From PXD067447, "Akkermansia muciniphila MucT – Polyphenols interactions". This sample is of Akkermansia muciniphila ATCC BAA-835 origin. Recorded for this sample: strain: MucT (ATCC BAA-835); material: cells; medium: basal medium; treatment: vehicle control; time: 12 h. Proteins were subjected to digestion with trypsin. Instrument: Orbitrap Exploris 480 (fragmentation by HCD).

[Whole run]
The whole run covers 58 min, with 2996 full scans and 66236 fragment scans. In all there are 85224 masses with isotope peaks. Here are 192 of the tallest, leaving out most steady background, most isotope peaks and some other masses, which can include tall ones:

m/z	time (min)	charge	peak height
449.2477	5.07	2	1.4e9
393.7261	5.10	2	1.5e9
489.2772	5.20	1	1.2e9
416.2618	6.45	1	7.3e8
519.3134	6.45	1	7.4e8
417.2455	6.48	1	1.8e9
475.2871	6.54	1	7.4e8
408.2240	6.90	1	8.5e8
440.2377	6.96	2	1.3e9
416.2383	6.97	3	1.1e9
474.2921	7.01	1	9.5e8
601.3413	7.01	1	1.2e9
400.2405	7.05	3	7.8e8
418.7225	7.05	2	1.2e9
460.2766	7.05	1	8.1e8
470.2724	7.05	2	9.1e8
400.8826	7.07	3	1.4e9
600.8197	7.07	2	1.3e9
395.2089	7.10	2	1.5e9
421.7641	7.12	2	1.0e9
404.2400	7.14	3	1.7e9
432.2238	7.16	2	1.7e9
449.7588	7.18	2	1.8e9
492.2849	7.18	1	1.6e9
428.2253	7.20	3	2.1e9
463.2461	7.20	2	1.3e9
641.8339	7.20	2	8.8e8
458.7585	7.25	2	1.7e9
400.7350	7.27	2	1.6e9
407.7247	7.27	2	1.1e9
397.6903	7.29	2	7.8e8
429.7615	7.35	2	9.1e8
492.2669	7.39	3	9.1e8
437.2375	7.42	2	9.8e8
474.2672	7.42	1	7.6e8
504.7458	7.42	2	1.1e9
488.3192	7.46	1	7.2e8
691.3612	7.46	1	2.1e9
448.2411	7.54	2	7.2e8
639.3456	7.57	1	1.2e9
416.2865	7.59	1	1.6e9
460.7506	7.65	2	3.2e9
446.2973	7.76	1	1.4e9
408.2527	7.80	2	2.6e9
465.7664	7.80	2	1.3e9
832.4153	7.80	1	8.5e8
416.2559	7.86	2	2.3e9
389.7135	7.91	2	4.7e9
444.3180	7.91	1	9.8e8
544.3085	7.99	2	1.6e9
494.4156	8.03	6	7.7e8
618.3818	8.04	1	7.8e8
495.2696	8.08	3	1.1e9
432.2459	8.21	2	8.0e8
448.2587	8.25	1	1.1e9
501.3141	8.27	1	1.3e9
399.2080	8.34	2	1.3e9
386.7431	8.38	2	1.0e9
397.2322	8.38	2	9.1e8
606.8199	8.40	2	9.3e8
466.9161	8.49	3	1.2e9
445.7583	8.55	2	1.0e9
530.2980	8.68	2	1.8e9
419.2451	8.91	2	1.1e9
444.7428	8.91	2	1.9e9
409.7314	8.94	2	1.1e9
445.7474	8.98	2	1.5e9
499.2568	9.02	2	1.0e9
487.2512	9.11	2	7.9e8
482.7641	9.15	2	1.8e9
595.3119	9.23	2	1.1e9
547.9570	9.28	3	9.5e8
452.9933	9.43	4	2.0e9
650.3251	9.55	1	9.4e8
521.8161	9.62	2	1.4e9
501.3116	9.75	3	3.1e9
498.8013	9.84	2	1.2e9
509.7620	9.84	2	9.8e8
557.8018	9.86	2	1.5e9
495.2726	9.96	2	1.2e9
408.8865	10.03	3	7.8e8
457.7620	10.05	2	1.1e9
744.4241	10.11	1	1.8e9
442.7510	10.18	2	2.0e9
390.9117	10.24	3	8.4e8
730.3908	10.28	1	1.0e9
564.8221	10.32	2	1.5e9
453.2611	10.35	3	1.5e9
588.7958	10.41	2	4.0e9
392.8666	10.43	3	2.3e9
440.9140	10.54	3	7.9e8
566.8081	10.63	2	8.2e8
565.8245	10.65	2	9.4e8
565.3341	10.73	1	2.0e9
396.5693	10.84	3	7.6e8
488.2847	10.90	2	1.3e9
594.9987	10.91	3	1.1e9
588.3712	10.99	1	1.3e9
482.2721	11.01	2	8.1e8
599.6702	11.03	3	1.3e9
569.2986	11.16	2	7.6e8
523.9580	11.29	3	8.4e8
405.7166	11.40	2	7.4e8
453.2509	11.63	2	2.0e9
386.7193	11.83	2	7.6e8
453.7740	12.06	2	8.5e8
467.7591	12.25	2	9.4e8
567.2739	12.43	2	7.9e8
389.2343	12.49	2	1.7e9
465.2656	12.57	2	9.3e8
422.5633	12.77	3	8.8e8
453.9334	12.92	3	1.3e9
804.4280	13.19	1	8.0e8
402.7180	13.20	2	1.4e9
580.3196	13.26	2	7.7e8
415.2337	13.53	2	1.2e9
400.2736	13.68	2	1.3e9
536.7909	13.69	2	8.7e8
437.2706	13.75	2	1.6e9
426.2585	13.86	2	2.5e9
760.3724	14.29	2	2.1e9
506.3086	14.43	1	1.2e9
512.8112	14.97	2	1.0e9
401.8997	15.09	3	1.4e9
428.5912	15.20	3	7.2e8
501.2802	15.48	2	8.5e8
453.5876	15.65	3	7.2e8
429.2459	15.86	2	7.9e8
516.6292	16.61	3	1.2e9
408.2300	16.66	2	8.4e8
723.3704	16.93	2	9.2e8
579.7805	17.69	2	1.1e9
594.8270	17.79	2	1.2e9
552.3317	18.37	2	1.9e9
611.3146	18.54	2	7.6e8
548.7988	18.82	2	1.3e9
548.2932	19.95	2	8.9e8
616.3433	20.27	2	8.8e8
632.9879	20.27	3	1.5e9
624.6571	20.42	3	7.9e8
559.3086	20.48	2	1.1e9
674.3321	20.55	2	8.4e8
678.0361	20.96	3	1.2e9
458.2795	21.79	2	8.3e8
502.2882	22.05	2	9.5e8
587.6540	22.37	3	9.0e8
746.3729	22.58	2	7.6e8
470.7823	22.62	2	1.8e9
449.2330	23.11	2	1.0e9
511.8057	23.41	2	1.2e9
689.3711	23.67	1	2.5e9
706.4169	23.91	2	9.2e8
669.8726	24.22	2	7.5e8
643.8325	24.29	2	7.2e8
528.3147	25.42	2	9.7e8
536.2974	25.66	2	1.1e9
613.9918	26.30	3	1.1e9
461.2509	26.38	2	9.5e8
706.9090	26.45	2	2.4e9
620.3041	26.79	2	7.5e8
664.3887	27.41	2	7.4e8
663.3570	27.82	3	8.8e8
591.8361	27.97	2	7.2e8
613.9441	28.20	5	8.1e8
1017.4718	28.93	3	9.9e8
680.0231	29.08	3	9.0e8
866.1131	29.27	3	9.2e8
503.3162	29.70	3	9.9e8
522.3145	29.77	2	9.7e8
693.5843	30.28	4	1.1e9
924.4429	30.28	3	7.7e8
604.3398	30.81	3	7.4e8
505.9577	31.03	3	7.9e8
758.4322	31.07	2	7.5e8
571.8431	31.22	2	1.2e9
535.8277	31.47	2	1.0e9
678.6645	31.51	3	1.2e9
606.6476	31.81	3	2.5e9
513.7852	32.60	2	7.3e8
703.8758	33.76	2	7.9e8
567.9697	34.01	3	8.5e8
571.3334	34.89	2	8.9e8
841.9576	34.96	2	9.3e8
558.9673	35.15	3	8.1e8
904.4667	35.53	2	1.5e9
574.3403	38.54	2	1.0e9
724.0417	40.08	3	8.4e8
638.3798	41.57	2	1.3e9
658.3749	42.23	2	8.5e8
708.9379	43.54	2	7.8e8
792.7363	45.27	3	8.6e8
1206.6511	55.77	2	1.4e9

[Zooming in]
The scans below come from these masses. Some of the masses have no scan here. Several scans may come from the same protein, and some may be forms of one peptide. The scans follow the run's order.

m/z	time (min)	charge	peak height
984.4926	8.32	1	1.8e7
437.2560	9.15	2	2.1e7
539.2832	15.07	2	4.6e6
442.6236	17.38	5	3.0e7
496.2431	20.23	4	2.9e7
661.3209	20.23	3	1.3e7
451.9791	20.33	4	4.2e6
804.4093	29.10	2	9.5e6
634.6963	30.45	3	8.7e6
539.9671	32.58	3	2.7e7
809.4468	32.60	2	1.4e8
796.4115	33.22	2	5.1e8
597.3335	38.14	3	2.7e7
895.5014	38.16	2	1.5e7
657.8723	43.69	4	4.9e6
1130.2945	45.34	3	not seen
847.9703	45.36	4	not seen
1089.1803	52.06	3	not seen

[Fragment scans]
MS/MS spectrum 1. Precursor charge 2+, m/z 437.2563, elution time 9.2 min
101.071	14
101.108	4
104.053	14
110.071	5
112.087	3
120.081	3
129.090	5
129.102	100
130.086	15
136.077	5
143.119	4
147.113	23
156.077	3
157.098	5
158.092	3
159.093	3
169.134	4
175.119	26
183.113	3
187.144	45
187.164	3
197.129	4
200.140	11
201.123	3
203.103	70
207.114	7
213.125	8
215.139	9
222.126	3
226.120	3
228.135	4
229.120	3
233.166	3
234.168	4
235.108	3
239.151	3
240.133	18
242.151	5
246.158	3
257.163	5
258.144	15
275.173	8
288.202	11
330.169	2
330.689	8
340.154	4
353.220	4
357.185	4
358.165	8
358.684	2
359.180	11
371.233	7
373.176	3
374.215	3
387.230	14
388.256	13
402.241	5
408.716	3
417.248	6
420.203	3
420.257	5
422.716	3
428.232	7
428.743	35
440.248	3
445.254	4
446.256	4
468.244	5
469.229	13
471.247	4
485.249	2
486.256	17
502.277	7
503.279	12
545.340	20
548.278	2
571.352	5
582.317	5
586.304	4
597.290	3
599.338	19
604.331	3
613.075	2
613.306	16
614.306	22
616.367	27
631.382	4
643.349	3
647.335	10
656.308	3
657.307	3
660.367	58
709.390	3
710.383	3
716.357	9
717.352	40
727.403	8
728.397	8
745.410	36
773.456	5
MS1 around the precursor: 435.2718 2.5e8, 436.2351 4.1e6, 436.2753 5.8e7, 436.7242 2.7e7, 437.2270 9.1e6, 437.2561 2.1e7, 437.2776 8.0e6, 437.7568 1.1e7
Ion assignments:
147.113  y1
275.173  y2
388.256  y3
503.279  y4
616.367  y5
745.410  y6
258.144  b2
371.233  b3
486.256  b4
599.338  b5
727.403  b6
129.102  y1-H2O
130.086  y1-NH3
257.163  y2-H2O
240.133  b2-H2O
353.220  b3-H2O
468.244  b4-H2O
469.229  b4-NH3
582.317  b5-NH3
709.390  b6-H2O
710.383  b6-NH3
101.108  a1
428.743  precursor-NH3++
471.247  internal ELDI
101.071  immonium Q
Ranked matches:
* KELDIQK, 99%
Protein: Pyruvate, phosphate dikinase (Amuc_1974, B2UNS1)

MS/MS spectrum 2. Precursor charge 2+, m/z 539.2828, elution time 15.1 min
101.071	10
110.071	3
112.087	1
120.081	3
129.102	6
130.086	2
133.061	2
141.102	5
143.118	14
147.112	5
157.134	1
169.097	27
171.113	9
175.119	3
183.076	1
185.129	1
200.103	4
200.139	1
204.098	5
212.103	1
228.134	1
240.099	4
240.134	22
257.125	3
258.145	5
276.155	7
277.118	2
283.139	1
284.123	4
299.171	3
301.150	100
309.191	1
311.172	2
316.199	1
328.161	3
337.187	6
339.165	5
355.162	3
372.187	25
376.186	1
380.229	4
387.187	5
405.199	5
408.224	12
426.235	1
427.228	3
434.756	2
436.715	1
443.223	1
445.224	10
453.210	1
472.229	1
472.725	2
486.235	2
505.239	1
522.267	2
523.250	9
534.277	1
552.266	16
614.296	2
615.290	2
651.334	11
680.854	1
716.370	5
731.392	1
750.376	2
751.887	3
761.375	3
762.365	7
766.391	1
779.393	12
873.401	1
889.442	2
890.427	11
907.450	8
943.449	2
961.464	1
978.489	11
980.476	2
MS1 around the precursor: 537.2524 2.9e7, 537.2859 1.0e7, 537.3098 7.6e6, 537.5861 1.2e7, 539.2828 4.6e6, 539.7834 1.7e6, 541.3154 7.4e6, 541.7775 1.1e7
Ion assignments:
147.112  y1
276.155  y2
405.199  y3
552.266  y4
651.334  y5
779.393  y6
907.450  y7
978.489  y8
171.113  b2
299.171  b3
427.228  b4
129.102  y1-H2O
130.086  y1-NH3
258.145  y2-H2O
387.187  y3-H2O
761.375  y6-H2O
762.365  y6-NH3
889.442  y7-H2O
890.427  y7-NH3
445.224  y7-H2O++
961.464  y8-NH3
143.118  a2
328.161  internal AQQ
376.186  internal VFE
101.071  immonium Q
120.081  immonium F
Ranked matches:
* VAQQVFEEK, 99%
Protein: Pyruvate, phosphate dikinase (Amuc_1974, B2UNS1)

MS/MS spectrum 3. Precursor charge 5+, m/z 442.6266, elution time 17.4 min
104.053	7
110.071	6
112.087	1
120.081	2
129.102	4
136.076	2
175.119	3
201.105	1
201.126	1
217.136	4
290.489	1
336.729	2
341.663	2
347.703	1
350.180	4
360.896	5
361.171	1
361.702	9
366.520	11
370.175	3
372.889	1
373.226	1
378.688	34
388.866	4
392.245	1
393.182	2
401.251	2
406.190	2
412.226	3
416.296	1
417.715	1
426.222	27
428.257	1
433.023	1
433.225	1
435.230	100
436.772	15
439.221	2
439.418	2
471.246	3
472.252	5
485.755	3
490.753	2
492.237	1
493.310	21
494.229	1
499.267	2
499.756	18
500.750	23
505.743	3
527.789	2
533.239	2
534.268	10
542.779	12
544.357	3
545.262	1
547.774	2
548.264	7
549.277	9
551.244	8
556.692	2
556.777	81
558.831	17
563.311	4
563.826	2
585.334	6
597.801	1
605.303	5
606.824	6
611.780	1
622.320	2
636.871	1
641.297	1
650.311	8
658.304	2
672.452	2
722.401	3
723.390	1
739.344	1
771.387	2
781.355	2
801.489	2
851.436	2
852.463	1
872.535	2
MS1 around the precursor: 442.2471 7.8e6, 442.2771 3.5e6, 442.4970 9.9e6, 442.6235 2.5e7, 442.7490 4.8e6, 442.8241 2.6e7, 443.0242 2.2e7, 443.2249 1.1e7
Ion assignments:
175.119  y1
406.190  y3
350.180  y5++
378.688  y6++
435.230  y7++
290.489  y7+++
500.750  y8++
549.277  y9++
366.520  y9+++
472.252  b4
585.334  b5
722.401  b6
361.702  b6++
851.436  b7
426.222  b7++
499.756  b8++
556.777  b9++
605.303  b10++
545.262  y4-NH3
341.663  y5-NH3++
739.344  y6-NH3
370.175  y6-NH3++
492.237  y8-NH3++
120.081  b2-NH3++
490.753  b8-H2O++
547.774  b9-H2O++
548.264  b9-NH3++
439.221  precursor-NH3^5
104.053  immonium M
110.071  immonium H
112.087  immonium R-NH3
439.418  precursor-NH3^5 M+1
Ranked matches:
* RVSELHEFNPMLGHRGC(+71.04)R, 40%
Protein: Pyruvate, phosphate dikinase (Amuc_1974, B2UNS1), if the peptide is right

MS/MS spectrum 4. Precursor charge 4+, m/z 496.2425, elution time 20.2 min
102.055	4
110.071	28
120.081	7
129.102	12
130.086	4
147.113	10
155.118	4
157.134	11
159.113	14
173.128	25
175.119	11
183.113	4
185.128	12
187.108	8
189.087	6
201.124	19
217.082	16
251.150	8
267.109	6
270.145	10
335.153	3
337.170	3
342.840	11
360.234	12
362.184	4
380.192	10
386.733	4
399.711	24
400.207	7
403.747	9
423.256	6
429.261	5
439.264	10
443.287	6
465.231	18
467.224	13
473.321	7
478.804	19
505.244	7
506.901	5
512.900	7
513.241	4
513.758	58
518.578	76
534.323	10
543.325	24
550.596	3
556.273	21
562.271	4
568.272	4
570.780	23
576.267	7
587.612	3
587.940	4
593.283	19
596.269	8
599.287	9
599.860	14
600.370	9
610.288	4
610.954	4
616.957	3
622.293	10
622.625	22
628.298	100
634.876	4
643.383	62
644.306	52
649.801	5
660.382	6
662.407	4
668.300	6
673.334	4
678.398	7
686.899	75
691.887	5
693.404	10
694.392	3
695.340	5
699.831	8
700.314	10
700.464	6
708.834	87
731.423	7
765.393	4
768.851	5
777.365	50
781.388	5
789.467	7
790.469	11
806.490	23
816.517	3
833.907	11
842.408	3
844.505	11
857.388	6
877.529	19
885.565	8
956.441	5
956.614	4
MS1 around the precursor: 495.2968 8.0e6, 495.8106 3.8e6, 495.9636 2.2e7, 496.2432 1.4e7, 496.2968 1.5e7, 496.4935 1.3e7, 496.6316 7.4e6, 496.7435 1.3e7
Ion assignments:
175.119  y1
335.153  y3
399.711  y7++
465.231  y8++
513.758  y9++
342.840  y9+++
570.780  y10++
644.306  y11++
708.834  y12++
777.365  y13++
518.578  y13+++
833.907  y14++
556.273  y14+++
599.287  y15+++
187.108  b2
695.340  b6
842.408  b7
956.441  b8
668.300  y6-NH3
781.388  y7-NH3
505.244  y9-NH3++
562.271  y10-NH3++
699.831  y12-H2O++
700.314  y12-NH3++
768.851  y13-NH3++
159.113  a2
189.087  internal SE-CO
217.082  internal SE
251.150  internal LH
267.109  internal HE
362.184  internal ELH-H2O
380.192  internal ELH
467.224  internal SELH
102.055  immonium E
110.071  immonium H
120.081  immonium F
Ranked matches:
* VSELHEFNPMLGHRGCR, 99%
Protein: Pyruvate, phosphate dikinase (Amuc_1974, B2UNS1)
Likely interfering peptide: IAINRYLK, charge 2, m/z 495.81; its peaks: y1 147.113, b2 185.128, y5 693.404, b6 731.423, y6 806.490, b7 844.505, y7 877.529

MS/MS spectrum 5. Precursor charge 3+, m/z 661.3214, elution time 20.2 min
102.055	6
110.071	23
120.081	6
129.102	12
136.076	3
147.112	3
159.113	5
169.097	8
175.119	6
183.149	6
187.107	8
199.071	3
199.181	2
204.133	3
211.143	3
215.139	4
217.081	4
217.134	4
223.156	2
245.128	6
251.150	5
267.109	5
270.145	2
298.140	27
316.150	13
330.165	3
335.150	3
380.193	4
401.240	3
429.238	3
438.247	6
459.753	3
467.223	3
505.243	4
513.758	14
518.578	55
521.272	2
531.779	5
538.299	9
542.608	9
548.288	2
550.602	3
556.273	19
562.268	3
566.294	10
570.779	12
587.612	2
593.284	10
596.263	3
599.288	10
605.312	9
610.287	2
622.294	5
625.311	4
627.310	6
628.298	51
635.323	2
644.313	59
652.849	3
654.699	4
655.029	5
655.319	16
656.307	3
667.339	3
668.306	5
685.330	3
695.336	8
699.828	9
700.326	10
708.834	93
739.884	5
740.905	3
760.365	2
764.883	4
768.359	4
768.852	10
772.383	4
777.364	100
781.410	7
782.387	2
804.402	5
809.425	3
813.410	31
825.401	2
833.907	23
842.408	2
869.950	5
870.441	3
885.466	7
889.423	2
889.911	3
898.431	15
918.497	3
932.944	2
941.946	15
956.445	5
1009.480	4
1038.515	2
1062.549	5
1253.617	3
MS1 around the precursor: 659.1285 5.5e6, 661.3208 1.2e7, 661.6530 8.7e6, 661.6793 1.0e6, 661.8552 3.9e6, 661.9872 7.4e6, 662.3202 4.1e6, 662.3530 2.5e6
Same neutral mass as scan 4, in a different charge state and at about the same time. The peaks in common include that scan's y9++, y10++, y11++, y12++, y13++, y14++, y14+++ and y15+++.
Ion assignments:
175.119  y1
335.150  y3
685.330  y6
513.758  y9++
570.779  y10++
644.313  y11++
708.834  y12++
777.364  y13++
833.907  y14++
556.273  y14+++
898.431  y15++
599.288  y15+++
941.946  y16++
628.298  y16+++
187.107  b2
316.150  b3
429.238  b4
566.294  b5
695.336  b6
842.408  b7
956.445  b8
668.306  y6-NH3
1009.480  y9-NH3
505.243  y9-NH3++
562.268  y10-NH3++
699.828  y12-H2O++
700.326  y12-NH3++
768.359  y13-H2O++
768.852  y13-NH3++
889.423  y15-H2O++
889.911  y15-NH3++
932.944  y16-H2O++
169.097  b2-H2O
298.140  b3-H2O
548.288  b5-H2O
159.113  a2
401.240  a4
538.299  a5
667.339  a6
655.319  precursor-H2O+++
199.071  internal SE-H2O
217.081  internal SE
223.156  internal LH-CO
251.150  internal LH
267.109  internal HE
330.165  internal SEL
380.193  internal ELH
467.223  internal SELH
102.055  immonium E
110.071  immonium H
120.081  immonium F
Ranked matches:
* VSELHEFNPMLGHRGCR, 99%
Protein: Pyruvate, phosphate dikinase (Amuc_1974, B2UNS1)
Likely interfering peptide: IFGSHMVLPHGK, charge 2, m/z 661.86; its peaks: y1 147.112, y2 204.133, y4 438.247, b7 772.383, b8 885.466, y8 918.497, y10 1062.549

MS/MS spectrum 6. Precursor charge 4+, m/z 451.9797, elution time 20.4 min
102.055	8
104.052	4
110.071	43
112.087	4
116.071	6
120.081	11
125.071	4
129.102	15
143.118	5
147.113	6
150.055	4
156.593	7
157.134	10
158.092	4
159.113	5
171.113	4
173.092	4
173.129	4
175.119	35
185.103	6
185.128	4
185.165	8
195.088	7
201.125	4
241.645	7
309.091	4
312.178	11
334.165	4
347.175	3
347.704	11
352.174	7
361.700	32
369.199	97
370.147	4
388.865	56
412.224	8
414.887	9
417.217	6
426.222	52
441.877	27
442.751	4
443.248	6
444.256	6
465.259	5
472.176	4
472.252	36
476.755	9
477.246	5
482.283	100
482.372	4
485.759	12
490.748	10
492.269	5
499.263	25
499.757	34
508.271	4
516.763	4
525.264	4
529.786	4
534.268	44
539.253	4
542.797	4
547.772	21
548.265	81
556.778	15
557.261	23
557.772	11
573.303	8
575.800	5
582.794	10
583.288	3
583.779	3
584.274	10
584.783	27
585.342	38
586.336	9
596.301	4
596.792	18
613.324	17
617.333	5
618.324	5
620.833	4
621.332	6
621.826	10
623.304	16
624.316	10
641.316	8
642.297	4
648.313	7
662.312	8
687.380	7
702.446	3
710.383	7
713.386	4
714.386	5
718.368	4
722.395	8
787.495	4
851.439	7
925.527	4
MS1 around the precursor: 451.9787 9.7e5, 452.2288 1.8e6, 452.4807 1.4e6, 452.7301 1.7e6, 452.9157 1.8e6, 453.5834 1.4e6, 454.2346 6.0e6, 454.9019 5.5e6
Ion assignments:
175.119  y1
312.178  y2
156.593  y2++
369.199  y3
185.103  y3++
482.283  y4
241.645  y4++
613.324  y5
710.383  y6
472.252  b4
722.395  b6
361.700  b6++
851.439  b7
426.222  b7++
499.757  b8++
548.265  b9++
596.792  b10++
662.312  b11++
441.877  b11+++
158.092  y1-NH3
352.174  y3-NH3
465.259  y4-NH3
596.301  y5-NH3
347.175  y6-NH3++
120.081  b2-NH3++
417.217  b7-H2O++
490.748  b8-H2O++
444.256  a4
143.118  internal LG-CO
171.113  internal LG
195.088  internal GH
102.055  immonium E
104.052  immonium M
110.071  immonium H
112.087  immonium R-NH3
Ranked matches:
* RVSELHEFN(-17.03)PMLGHR, 75%
Protein: Pyruvate, phosphate dikinase (Amuc_1974, B2UNS1), if the peptide is right

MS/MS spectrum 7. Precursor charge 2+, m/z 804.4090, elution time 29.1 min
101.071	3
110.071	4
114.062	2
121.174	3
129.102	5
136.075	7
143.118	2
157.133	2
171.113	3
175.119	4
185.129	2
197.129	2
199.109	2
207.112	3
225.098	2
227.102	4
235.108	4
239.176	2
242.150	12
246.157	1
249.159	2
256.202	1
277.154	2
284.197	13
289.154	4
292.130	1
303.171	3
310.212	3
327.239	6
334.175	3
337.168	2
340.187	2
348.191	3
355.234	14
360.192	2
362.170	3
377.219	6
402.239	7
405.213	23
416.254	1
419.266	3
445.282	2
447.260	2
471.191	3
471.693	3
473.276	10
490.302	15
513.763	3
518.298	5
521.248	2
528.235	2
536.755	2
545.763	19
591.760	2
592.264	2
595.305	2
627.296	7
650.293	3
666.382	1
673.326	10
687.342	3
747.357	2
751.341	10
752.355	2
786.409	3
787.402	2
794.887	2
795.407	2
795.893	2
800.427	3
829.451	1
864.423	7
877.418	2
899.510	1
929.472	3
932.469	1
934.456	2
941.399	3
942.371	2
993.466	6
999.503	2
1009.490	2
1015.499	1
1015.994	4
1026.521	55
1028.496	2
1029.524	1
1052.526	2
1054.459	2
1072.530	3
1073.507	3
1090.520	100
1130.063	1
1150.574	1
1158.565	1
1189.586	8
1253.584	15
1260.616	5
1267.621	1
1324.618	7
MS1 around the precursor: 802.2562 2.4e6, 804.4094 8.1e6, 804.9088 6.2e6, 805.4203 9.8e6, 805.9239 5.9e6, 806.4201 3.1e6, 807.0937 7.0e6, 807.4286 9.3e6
Ion assignments:
175.119  y1
246.157  y2
521.248  y4
650.293  y5
751.341  y6
864.423  y7
993.466  y8
1090.520  y9
545.763  y9++
1253.584  y10
627.296  y10++
1324.618  y11
171.113  b2
284.197  b3
355.234  b4
518.298  b5
687.342  y6-CH4SO
800.427  y7-CH4SO
929.472  y8-CH4SO
1026.521  y9-CH4SO
513.763  y9-CH4SO++
536.755  y9-H2O++
1189.586  y10-CH4SO
1260.616  y11-CH4SO
143.118  a2
256.202  a3
327.239  a4
490.302  a5
795.407  precursor-H2O++
795.893  precursor-NH3++
157.133  internal IA-CO
185.129  internal IA
199.109  internal PE-CO
207.112  internal AY-CO
227.102  internal PE
235.108  internal AY
242.150  internal GIA
340.187  internal PEI
348.191  internal IAY
405.213  internal GIAY
101.071  immonium Q
136.075  immonium Y
Ranked matches:
* LGIAYPEITEM(+15.99)QAR, 99%
Protein: Pyruvate, phosphate dikinase (Amuc_1974, B2UNS1)

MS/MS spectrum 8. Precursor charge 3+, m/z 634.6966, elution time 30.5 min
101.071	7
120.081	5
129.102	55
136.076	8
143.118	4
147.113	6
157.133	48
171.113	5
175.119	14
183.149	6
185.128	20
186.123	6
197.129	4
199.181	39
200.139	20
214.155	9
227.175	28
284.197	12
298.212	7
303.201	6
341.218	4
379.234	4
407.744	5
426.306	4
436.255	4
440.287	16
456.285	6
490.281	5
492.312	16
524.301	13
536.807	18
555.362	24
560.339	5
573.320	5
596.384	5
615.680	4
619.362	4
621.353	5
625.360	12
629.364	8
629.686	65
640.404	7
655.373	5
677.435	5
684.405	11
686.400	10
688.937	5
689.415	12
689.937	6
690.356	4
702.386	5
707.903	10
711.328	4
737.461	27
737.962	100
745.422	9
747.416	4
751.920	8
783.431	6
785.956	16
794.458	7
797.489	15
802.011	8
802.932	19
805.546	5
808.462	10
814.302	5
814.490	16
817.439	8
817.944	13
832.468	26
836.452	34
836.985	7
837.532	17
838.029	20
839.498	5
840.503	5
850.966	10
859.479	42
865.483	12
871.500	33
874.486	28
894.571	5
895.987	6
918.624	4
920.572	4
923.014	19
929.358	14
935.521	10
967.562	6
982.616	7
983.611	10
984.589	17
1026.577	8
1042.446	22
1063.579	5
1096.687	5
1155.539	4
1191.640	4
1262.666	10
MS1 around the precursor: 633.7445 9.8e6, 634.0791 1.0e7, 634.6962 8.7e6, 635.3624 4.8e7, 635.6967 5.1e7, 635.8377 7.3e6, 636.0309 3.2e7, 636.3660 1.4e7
Ion assignments:
147.113  y1
303.201  y3
560.339  y5
836.452  y7
935.521  y8
1063.579  y9
1191.640  y10
1262.666  y11
745.422  y13++
802.932  y14++
859.479  y15++
573.320  y15+++
185.128  b2
298.212  b3
640.404  b6
839.498  b8
967.562  b9
129.102  y1-H2O
850.966  y15-NH3++
157.133  a2
456.285  internal IDKV
101.071  immonium Q
120.081  immonium F
840.503  b8 M+1
Ranked matches:
* AIIDKVAQQVFEEKGVK, 99%
Protein: Pyruvate, phosphate dikinase (Amuc_1974, B2UNS1)
Likely interfering peptide: ILAKPPLALGKLEPVAIR, charge 3, m/z 633.74; its peaks: y1 175.119, b2 227.175, b4 426.306, y5 555.362, y6 684.405, y7 797.489

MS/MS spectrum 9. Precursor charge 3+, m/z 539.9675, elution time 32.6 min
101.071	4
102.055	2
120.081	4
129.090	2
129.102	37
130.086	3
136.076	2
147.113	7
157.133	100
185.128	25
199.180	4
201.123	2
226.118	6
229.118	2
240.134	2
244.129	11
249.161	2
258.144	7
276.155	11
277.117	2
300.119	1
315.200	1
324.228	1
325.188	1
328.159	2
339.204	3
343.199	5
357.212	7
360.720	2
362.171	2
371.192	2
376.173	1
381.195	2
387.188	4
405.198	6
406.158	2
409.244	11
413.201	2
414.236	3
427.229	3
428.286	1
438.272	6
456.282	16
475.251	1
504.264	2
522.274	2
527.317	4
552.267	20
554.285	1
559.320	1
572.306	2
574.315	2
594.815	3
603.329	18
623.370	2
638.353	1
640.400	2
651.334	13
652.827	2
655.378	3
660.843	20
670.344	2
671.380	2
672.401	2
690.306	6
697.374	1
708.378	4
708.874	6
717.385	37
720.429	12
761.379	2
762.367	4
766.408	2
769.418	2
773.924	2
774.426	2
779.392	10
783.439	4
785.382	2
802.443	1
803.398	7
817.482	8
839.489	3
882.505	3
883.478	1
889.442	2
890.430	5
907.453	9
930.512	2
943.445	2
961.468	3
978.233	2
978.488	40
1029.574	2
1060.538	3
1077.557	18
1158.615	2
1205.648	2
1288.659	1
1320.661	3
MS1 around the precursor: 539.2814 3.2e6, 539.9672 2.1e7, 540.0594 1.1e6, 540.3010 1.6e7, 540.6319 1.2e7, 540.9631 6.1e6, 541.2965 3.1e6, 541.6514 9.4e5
Against scan 8, the neutral mass is about 284.19 Da lighter. Shared peaks include scan 8's b2, b6, b8 and y1. Shifted by that mass: scan 8's y5 to 276.155 (y2 here), y7 to 552.267 (y4 here), y8 to 651.334 (y5 here), y9 to 779.392 (y6 here), y10 to 907.453 (y7 here).
Ion assignments:
147.113  y1
276.155  y2
405.198  y3
552.267  y4
651.334  y5
779.392  y6
907.453  y7
978.488  y8
1077.557  y9
1205.648  y10
603.329  y10++
660.843  y11++
717.385  y12++
773.924  y13++
185.128  b2
640.400  b6
839.489  b8
129.102  y1-H2O
130.086  y1-NH3
258.144  y2-H2O
387.188  y3-H2O
761.379  y6-H2O
762.367  y6-NH3
381.195  y6-H2O++
889.442  y7-H2O
890.430  y7-NH3
961.468  y8-NH3
1060.538  y9-NH3
594.815  y10-NH3++
708.378  y12-H2O++
708.874  y12-NH3++
623.370  b6-NH3
157.133  a2
201.123  internal ID-CO
229.118  internal ID
244.129  internal DK
277.117  internal FE
328.159  internal AQQ
343.199  internal DKV
357.212  internal IDK
406.158  internal FEE
414.236  internal DKVA
427.229  internal VAQQ
456.282  internal IDKV
101.071  immonium Q
102.055  immonium E
120.081  immonium F
774.426  y13++ M+1
Ranked matches:
* AIIDKVAQQVFEEK, 99%
Protein: Pyruvate, phosphate dikinase (Amuc_1974, B2UNS1)

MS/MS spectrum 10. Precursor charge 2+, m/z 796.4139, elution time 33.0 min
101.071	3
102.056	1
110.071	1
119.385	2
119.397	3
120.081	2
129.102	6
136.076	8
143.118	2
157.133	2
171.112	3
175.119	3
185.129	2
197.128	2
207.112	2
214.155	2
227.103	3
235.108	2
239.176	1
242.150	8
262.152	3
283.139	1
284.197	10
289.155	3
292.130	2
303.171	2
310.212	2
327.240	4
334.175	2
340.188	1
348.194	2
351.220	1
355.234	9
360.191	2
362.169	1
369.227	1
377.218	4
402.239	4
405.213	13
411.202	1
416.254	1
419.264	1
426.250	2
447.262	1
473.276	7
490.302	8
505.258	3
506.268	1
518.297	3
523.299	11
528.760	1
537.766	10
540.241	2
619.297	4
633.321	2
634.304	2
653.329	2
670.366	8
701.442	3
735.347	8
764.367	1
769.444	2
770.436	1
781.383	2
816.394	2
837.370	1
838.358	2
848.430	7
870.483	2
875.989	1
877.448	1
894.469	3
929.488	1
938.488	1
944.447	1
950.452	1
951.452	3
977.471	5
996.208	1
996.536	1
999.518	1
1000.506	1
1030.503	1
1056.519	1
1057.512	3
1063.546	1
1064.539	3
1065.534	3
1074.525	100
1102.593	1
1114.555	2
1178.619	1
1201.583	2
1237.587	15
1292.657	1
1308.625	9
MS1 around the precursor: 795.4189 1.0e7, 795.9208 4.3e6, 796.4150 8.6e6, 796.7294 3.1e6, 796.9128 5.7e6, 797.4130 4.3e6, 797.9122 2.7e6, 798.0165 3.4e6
Against scan 7, the neutral mass is about 15.99 Da lighter. Recurring here: scan 7's b2, b3, b4, b5 and y1. Shifted by that mass: that scan's y4 to 505.258, y5 to 634.304, y6 to 735.347, y7 to 848.430, y8 to 977.471.
Ion assignments:
175.119  y1
505.258  y4
634.304  y5
735.347  y6
848.430  y7
977.471  y8
1074.525  y9
537.766  y9++
1237.587  y10
619.297  y10++
1308.625  y11
171.112  b2
284.197  b3
355.234  b4
518.297  b5
1056.519  y9-H2O
528.760  y9-H2O++
143.118  a2
327.240  a4
490.302  a5
157.133  internal IA-CO
185.129  internal IA
207.112  internal AY-CO
227.103  internal PE
235.108  internal AY
242.150  internal GIA
340.188  internal PEI
348.194  internal IAY
405.213  internal GIAY
101.071  immonium Q
102.056  immonium E
136.076  immonium Y
Ranked matches:
* LGIAYPEITEMQAR, 99%
Protein: Pyruvate, phosphate dikinase (Amuc_1974, B2UNS1)

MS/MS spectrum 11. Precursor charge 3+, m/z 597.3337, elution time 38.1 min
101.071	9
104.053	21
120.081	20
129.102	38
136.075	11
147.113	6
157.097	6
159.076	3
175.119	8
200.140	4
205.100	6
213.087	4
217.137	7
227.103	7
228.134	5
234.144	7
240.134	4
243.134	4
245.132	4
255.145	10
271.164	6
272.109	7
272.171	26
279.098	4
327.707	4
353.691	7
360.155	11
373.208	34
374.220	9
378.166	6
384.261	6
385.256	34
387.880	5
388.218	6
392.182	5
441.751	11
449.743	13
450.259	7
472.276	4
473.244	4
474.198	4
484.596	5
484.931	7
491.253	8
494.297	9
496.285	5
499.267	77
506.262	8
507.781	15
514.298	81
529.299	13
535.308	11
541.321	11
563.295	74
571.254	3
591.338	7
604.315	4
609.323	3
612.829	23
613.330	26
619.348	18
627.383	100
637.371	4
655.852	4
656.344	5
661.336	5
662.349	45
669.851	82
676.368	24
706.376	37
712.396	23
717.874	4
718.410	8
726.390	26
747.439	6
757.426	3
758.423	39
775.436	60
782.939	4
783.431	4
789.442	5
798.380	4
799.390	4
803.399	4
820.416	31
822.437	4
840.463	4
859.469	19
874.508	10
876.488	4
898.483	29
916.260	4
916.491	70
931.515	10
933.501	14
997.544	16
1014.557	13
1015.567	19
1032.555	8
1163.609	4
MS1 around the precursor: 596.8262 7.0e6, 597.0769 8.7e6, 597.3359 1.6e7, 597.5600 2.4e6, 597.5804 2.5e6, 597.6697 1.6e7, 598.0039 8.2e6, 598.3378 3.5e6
Ion assignments:
175.119  y1
272.171  y2
385.256  y3
514.298  y4
627.383  y5
758.423  y6
859.469  y7
916.491  y8
1015.567  y9
157.097  b2
384.261  b4
662.349  b6
775.436  b7
388.218  b7++
874.508  b8
931.515  b9
1163.609  b11
255.145  y2-NH3
496.285  y4-H2O
898.483  y8-H2O
449.743  y8-H2O++
997.544  y9-H2O
757.426  b7-H2O
1014.557  b10-H2O
507.781  b10-H2O++
129.102  a2
747.439  a7
159.076  internal GT
217.137  internal MI-CO
243.134  internal IE
245.132  internal MI
279.098  internal DY
378.166  internal VDY
392.182  internal DYL
491.253  internal VDYL
506.262  internal KVDY
104.053  immonium M
136.075  immonium Y
Ranked matches:
* GVKVDYLVGTMIEIPR, 99%
Protein: Pyruvate, phosphate dikinase (Amuc_1974, B2UNS1)
Likely interfering peptide: RRLDIPMDQVNLLNPDFLSK, charge 4, m/z 596.82; its peaks: y1 147.113, y2 234.144, y4 494.297, b4 541.321, y5 609.323, y6 706.376, y7 820.416, y8 933.501

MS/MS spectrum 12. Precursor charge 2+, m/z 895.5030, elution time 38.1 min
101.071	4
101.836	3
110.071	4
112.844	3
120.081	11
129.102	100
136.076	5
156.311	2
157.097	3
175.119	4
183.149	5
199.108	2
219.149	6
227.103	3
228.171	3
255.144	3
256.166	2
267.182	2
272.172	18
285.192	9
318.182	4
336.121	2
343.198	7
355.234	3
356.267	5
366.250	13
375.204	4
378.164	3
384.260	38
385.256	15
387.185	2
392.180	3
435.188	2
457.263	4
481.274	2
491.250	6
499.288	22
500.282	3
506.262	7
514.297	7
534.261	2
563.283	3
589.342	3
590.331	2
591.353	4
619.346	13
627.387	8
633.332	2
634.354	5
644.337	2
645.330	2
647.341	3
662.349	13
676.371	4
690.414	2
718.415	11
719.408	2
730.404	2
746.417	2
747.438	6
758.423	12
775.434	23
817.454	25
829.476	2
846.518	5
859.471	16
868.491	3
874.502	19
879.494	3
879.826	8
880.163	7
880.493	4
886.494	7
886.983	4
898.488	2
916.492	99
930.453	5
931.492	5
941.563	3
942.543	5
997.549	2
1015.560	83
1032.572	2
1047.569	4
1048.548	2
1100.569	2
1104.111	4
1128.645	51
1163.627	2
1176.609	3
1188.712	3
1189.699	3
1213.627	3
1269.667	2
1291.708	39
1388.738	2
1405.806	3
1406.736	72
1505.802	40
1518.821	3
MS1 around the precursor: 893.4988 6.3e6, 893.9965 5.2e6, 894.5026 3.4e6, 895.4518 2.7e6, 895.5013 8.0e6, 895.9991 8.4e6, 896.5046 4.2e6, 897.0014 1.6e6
The same neutral mass as scan 11, at another charge and at about the same time. The peaks in common include scan 11's y2, y3, y4, y5, y6, y7, y8 and y9.
Ion assignments:
175.119  y1
272.172  y2
385.256  y3
514.297  y4
627.387  y5
758.423  y6
859.471  y7
916.492  y8
1015.560  y9
1128.645  y10
1291.708  y11
1406.736  y12
1505.802  y13
817.454  y14++
157.097  b2
285.192  b3
384.260  b4
499.288  b5
662.349  b6
775.434  b7
874.502  b8
1032.572  b10
1518.821  b14
255.144  y2-NH3
898.488  y8-H2O
997.549  y9-H2O
267.182  b3-H2O
366.250  b4-H2O
481.274  b5-H2O
644.337  b6-H2O
645.330  b6-NH3
457.263  b9-H2O++
129.102  a2
356.267  a4
634.354  a6
747.438  a7
886.494  precursor-H2O++
886.983  precursor-NH3++
228.171  internal VK
343.198  internal KVD
378.164  internal VDY
392.180  internal DYL
491.250  internal VDYL
506.262  internal KVDY
136.076  immonium Y
Ranked matches:
* GVKVDYLVGTMIEIPR, 99%
Protein: Pyruvate, phosphate dikinase (Amuc_1974, B2UNS1)

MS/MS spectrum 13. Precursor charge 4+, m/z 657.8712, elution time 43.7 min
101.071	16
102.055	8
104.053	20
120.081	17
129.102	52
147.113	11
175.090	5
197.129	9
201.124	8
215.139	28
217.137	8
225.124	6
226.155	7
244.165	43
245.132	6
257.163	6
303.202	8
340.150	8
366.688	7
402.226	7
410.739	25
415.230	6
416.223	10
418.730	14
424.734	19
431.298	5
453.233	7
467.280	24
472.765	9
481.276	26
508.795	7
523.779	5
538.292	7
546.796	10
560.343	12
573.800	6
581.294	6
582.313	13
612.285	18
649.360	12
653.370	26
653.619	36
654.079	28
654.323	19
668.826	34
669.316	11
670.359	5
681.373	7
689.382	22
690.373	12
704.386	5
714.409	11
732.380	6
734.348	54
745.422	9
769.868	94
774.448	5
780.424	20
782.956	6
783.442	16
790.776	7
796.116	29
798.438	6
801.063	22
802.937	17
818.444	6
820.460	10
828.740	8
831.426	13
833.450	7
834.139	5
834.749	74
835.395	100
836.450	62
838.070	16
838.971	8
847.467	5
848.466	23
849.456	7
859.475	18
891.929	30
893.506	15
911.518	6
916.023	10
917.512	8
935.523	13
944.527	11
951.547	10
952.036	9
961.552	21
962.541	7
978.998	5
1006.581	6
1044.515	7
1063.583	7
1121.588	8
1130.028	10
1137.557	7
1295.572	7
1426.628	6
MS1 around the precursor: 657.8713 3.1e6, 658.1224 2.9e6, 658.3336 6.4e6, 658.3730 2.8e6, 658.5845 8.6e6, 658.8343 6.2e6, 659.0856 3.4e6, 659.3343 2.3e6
Compared with scan 8, the neutral mass is about 726.39 Da heavier. Shared peaks include scan 8's y3, y5, y7, y8, y9, y13++, y14++ and y15++. Moved by the same mass: that scan's b2 to 911.518 (b8 here).
Ion assignments:
147.113  y1
303.202  y3
431.298  y4
560.343  y5
689.382  y6
836.450  y7
418.730  y7++
935.523  y8
1063.583  y9
681.373  y12++
745.422  y13++
802.937  y14++
859.475  y15++
916.023  y16++
951.547  y17++
796.116  y21+++
798.438  b7
911.518  b8
783.442  b14++
847.467  b15++
690.373  b18+++
129.102  y1-H2O
818.444  y7-H2O
917.512  y8-H2O
523.779  y9-NH3++
225.124  b2-H2O
340.150  b3-H2O
453.233  b4-H2O
581.294  b5-H2O
780.424  b7-H2O
893.506  b8-H2O
1006.581  b9-H2O
774.448  b14-H2O++
838.971  b15-NH3++
961.552  b17-H2O++
102.055  a1
215.139  a2
653.370  precursor-H2O++++
653.619  precursor-NH3++++
101.071  immonium Q
120.081  immonium F
Ranked matches:
* ELDIQKAIIDKVAQQVFEEKGVK, 99%
Protein: Pyruvate, phosphate dikinase (Amuc_1974, B2UNS1)

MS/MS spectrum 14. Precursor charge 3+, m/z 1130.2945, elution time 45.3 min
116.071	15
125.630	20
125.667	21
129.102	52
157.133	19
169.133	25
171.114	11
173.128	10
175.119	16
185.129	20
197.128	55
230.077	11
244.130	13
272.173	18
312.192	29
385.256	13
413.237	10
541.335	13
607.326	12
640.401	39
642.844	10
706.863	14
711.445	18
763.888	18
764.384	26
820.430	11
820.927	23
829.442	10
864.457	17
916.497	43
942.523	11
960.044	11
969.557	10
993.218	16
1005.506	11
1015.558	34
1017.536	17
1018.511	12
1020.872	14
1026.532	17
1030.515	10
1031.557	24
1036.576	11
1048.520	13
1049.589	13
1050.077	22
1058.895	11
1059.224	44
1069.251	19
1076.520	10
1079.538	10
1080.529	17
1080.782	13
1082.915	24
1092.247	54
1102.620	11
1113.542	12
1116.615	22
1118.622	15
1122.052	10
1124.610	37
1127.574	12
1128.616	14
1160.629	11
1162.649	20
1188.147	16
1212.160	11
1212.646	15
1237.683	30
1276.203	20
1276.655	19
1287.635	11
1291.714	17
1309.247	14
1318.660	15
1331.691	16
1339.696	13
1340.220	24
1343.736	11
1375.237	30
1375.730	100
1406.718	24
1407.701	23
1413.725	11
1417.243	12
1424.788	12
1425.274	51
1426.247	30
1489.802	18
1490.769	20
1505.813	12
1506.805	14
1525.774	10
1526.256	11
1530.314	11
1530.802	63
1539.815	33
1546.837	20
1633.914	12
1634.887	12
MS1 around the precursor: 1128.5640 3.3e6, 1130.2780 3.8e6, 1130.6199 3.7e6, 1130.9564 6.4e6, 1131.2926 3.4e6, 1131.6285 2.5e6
Against scan 8, this peptide measures about 1486.79 Da heavier. The peaks in common include scan 8's b2 and b6. Moved by the same mass: scan 8's y1 to 1633.914 (y14 here).
Ion assignments:
175.119  y1
272.173  y2
385.256  y3
916.497  y8
1015.558  y9
1291.714  y11
1406.718  y12
1505.813  y13
1633.914  y14
1339.696  y23++
1375.237  y24++
1424.788  y25++
185.129  b2
413.237  b4
541.335  b5
640.401  b6
711.445  b7
942.523  b17++
1049.589  b19++
312.192  b6-NH3++
820.430  b15-NH3++
157.133  a2
1124.610  precursor-NH3+++
1506.805  y13 M+1
Ranked matches:
* AIIDKVAQQVFEEKGVKVDYLVGTMIEIPR, 90%
Protein: Pyruvate, phosphate dikinase (Amuc_1974, B2UNS1)

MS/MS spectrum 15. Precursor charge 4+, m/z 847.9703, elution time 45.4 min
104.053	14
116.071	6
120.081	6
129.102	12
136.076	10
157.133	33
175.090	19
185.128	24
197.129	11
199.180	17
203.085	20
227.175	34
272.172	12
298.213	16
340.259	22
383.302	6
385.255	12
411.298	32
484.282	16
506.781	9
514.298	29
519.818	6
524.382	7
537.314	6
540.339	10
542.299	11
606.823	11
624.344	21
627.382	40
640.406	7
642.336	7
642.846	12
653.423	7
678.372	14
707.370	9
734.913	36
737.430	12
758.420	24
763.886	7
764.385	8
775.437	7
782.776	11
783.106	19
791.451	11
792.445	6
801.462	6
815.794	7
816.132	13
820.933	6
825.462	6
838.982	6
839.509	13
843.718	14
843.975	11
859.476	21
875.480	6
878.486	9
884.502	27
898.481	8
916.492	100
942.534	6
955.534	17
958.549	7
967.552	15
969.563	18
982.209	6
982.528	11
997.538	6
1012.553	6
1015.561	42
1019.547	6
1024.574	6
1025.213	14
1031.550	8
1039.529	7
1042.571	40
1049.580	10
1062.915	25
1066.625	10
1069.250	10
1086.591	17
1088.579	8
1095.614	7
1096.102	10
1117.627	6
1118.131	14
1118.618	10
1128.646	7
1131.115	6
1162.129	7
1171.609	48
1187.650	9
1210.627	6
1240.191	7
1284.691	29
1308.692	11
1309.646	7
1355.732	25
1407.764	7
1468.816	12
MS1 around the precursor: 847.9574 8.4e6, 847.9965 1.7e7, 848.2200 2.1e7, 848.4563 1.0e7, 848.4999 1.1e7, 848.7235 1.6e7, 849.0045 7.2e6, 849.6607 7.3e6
Same neutral mass as scan 14, in a different charge state and at about the same time. Recurring here: scan 14's b2, b6, b17++, b19++, y2, y3, y8 and y9.
Ion assignments:
272.172  y2
385.255  y3
514.298  y4
627.382  y5
758.420  y6
859.476  y7
916.492  y8
1015.561  y9
1128.646  y10
1088.579  y19++
1162.129  y20++
185.128  b2
298.213  b3
640.406  b6
967.552  b9
484.282  b9++
1066.625  b10
878.486  b16++
942.534  b17++
1049.580  b19++
1131.115  b20++
1187.650  b21++
898.481  y8-H2O
157.133  a2
843.718  precursor-NH3++++
104.053  immonium M
120.081  immonium F
136.076  immonium Y
843.975  precursor-NH3++++ M+1
Ranked matches:
* AIIDKVAQQVFEEKGVKVDYLVGTMIEIPR, 99%
Protein: Pyruvate, phosphate dikinase (Amuc_1974, B2UNS1)
Likely interfering peptide: ILLALESAFLSAYRK, charge 2, m/z 848.00; its peaks: b2 227.175, b3 340.259, b4 411.298, b5 524.382, y4 537.314, y5 624.344, b6 653.423, y6 737.430, y7 884.502, y8 955.534, y9 1042.571, y10 1171.609, y11 1284.691, y12 1355.732, y13 1468.816

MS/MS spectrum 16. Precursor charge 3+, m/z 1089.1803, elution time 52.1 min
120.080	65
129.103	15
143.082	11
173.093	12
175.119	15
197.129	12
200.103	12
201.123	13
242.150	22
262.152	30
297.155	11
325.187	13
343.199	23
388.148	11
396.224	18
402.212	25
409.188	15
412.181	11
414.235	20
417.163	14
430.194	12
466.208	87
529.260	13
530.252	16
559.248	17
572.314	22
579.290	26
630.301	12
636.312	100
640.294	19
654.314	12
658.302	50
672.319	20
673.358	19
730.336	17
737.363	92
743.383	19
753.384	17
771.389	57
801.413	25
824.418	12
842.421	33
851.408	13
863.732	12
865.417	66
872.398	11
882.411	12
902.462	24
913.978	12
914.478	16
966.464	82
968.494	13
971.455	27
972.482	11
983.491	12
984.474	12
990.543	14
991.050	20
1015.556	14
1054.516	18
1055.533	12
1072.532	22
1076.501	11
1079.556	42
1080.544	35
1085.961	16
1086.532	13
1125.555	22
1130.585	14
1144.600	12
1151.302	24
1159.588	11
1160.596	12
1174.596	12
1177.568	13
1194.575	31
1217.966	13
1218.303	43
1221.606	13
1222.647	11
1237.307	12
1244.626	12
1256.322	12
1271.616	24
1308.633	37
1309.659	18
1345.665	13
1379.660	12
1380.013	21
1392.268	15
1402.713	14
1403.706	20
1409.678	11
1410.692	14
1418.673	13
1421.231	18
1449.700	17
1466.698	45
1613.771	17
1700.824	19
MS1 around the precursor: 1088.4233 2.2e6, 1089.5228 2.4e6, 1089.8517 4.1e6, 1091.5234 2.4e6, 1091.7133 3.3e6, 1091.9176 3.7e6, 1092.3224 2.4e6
Ion assignments:
175.119  y1
262.152  y2
409.188  y3
466.208  y4
579.290  y5
636.312  y6
737.363  y7
865.417  y8
966.464  y9
1079.556  y10
1194.575  y11
1308.633  y12
1409.678  y13
1466.698  y14
1613.771  y15
1700.824  y16
143.082  b2
242.150  b3
343.199  b4
414.235  b5
529.260  b6
658.302  b7
771.389  b8
842.421  b9
971.455  b10
1072.532  b11
1271.616  b13
1418.673  b14
402.212  y4-CH4SO
572.314  y6-CH4SO
1015.556  y10-CH4SO
1130.585  y11-CH4SO
1177.568  y11-NH3
1244.626  y12-CH4SO
1345.665  y13-CH4SO
325.187  b4-H2O
396.224  b5-H2O
640.294  b7-H2O
753.384  b8-H2O
824.418  b9-H2O
1054.516  b11-H2O
1125.555  b12-H2O
173.093  internal TA
200.103  internal AQ
201.123  internal VT
388.148  internal GTND
417.163  internal TADE
430.194  internal ETAQ
120.080  immonium F
1410.692  y13 M+1
Ranked matches:
* AAVTADEIAETAQFFSFGTNDLTQTGLGM(+15.99)SR, 99%
Protein: Pyruvate, phosphate dikinase (Amuc_1974, B2UNS1)

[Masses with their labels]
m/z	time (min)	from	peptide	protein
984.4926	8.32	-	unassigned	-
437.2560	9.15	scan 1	KELDIQK	Pyruvate, phosphate dikinase (B2UNS1)
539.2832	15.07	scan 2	VAQQVFEEK	Pyruvate, phosphate dikinase (B2UNS1)
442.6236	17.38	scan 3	RVSELHEFNPMLGHRGC(+71.04)R (only a guess)	Pyruvate, phosphate dikinase (B2UNS1), if the peptide is right
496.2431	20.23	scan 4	VSELHEFNPMLGHRGCR	Pyruvate, phosphate dikinase (B2UNS1)
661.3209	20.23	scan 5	VSELHEFNPMLGHRGCR	Pyruvate, phosphate dikinase (B2UNS1)
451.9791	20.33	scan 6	RVSELHEFN(-17.03)PMLGHR (uncertain)	Pyruvate, phosphate dikinase (B2UNS1), if the peptide is right
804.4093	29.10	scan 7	LGIAYPEITEM(+15.99)QAR	Pyruvate, phosphate dikinase (B2UNS1)
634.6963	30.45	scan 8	AIIDKVAQQVFEEKGVK	Pyruvate, phosphate dikinase (B2UNS1)
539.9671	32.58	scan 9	AIIDKVAQQVFEEK	Pyruvate, phosphate dikinase (B2UNS1)
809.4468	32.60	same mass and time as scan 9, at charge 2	AIIDKVAQQVFEEK	Pyruvate, phosphate dikinase (B2UNS1)
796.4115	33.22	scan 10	LGIAYPEITEMQAR	Pyruvate, phosphate dikinase (B2UNS1)
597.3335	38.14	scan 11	GVKVDYLVGTMIEIPR	Pyruvate, phosphate dikinase (B2UNS1)
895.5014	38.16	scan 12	GVKVDYLVGTMIEIPR	Pyruvate, phosphate dikinase (B2UNS1)
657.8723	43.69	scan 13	ELDIQKAIIDKVAQQVFEEKGVK	Pyruvate, phosphate dikinase (B2UNS1)
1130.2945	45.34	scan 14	AIIDKVAQQVFEEKGVKVDYLVGTMIEIPR	Pyruvate, phosphate dikinase (B2UNS1)
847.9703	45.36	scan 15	AIIDKVAQQVFEEKGVKVDYLVGTMIEIPR	Pyruvate, phosphate dikinase (B2UNS1)
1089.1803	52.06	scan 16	AAVTADEIAETAQFFSFGTNDLTQTGLGM(+15.99)SR	Pyruvate, phosphate dikinase (B2UNS1)

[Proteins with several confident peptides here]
- Scans 1, 2, 4, 5, 7, 8, 9, 10, 11, 12, 13, 14, 15 and 16: 10 peptides of Pyruvate, phosphate dikinase (Amuc_1974, B2UNS1). These scans cover residues 692-722 and 752-819 of its 914 residues. Scans 3 and 6 may belong here too.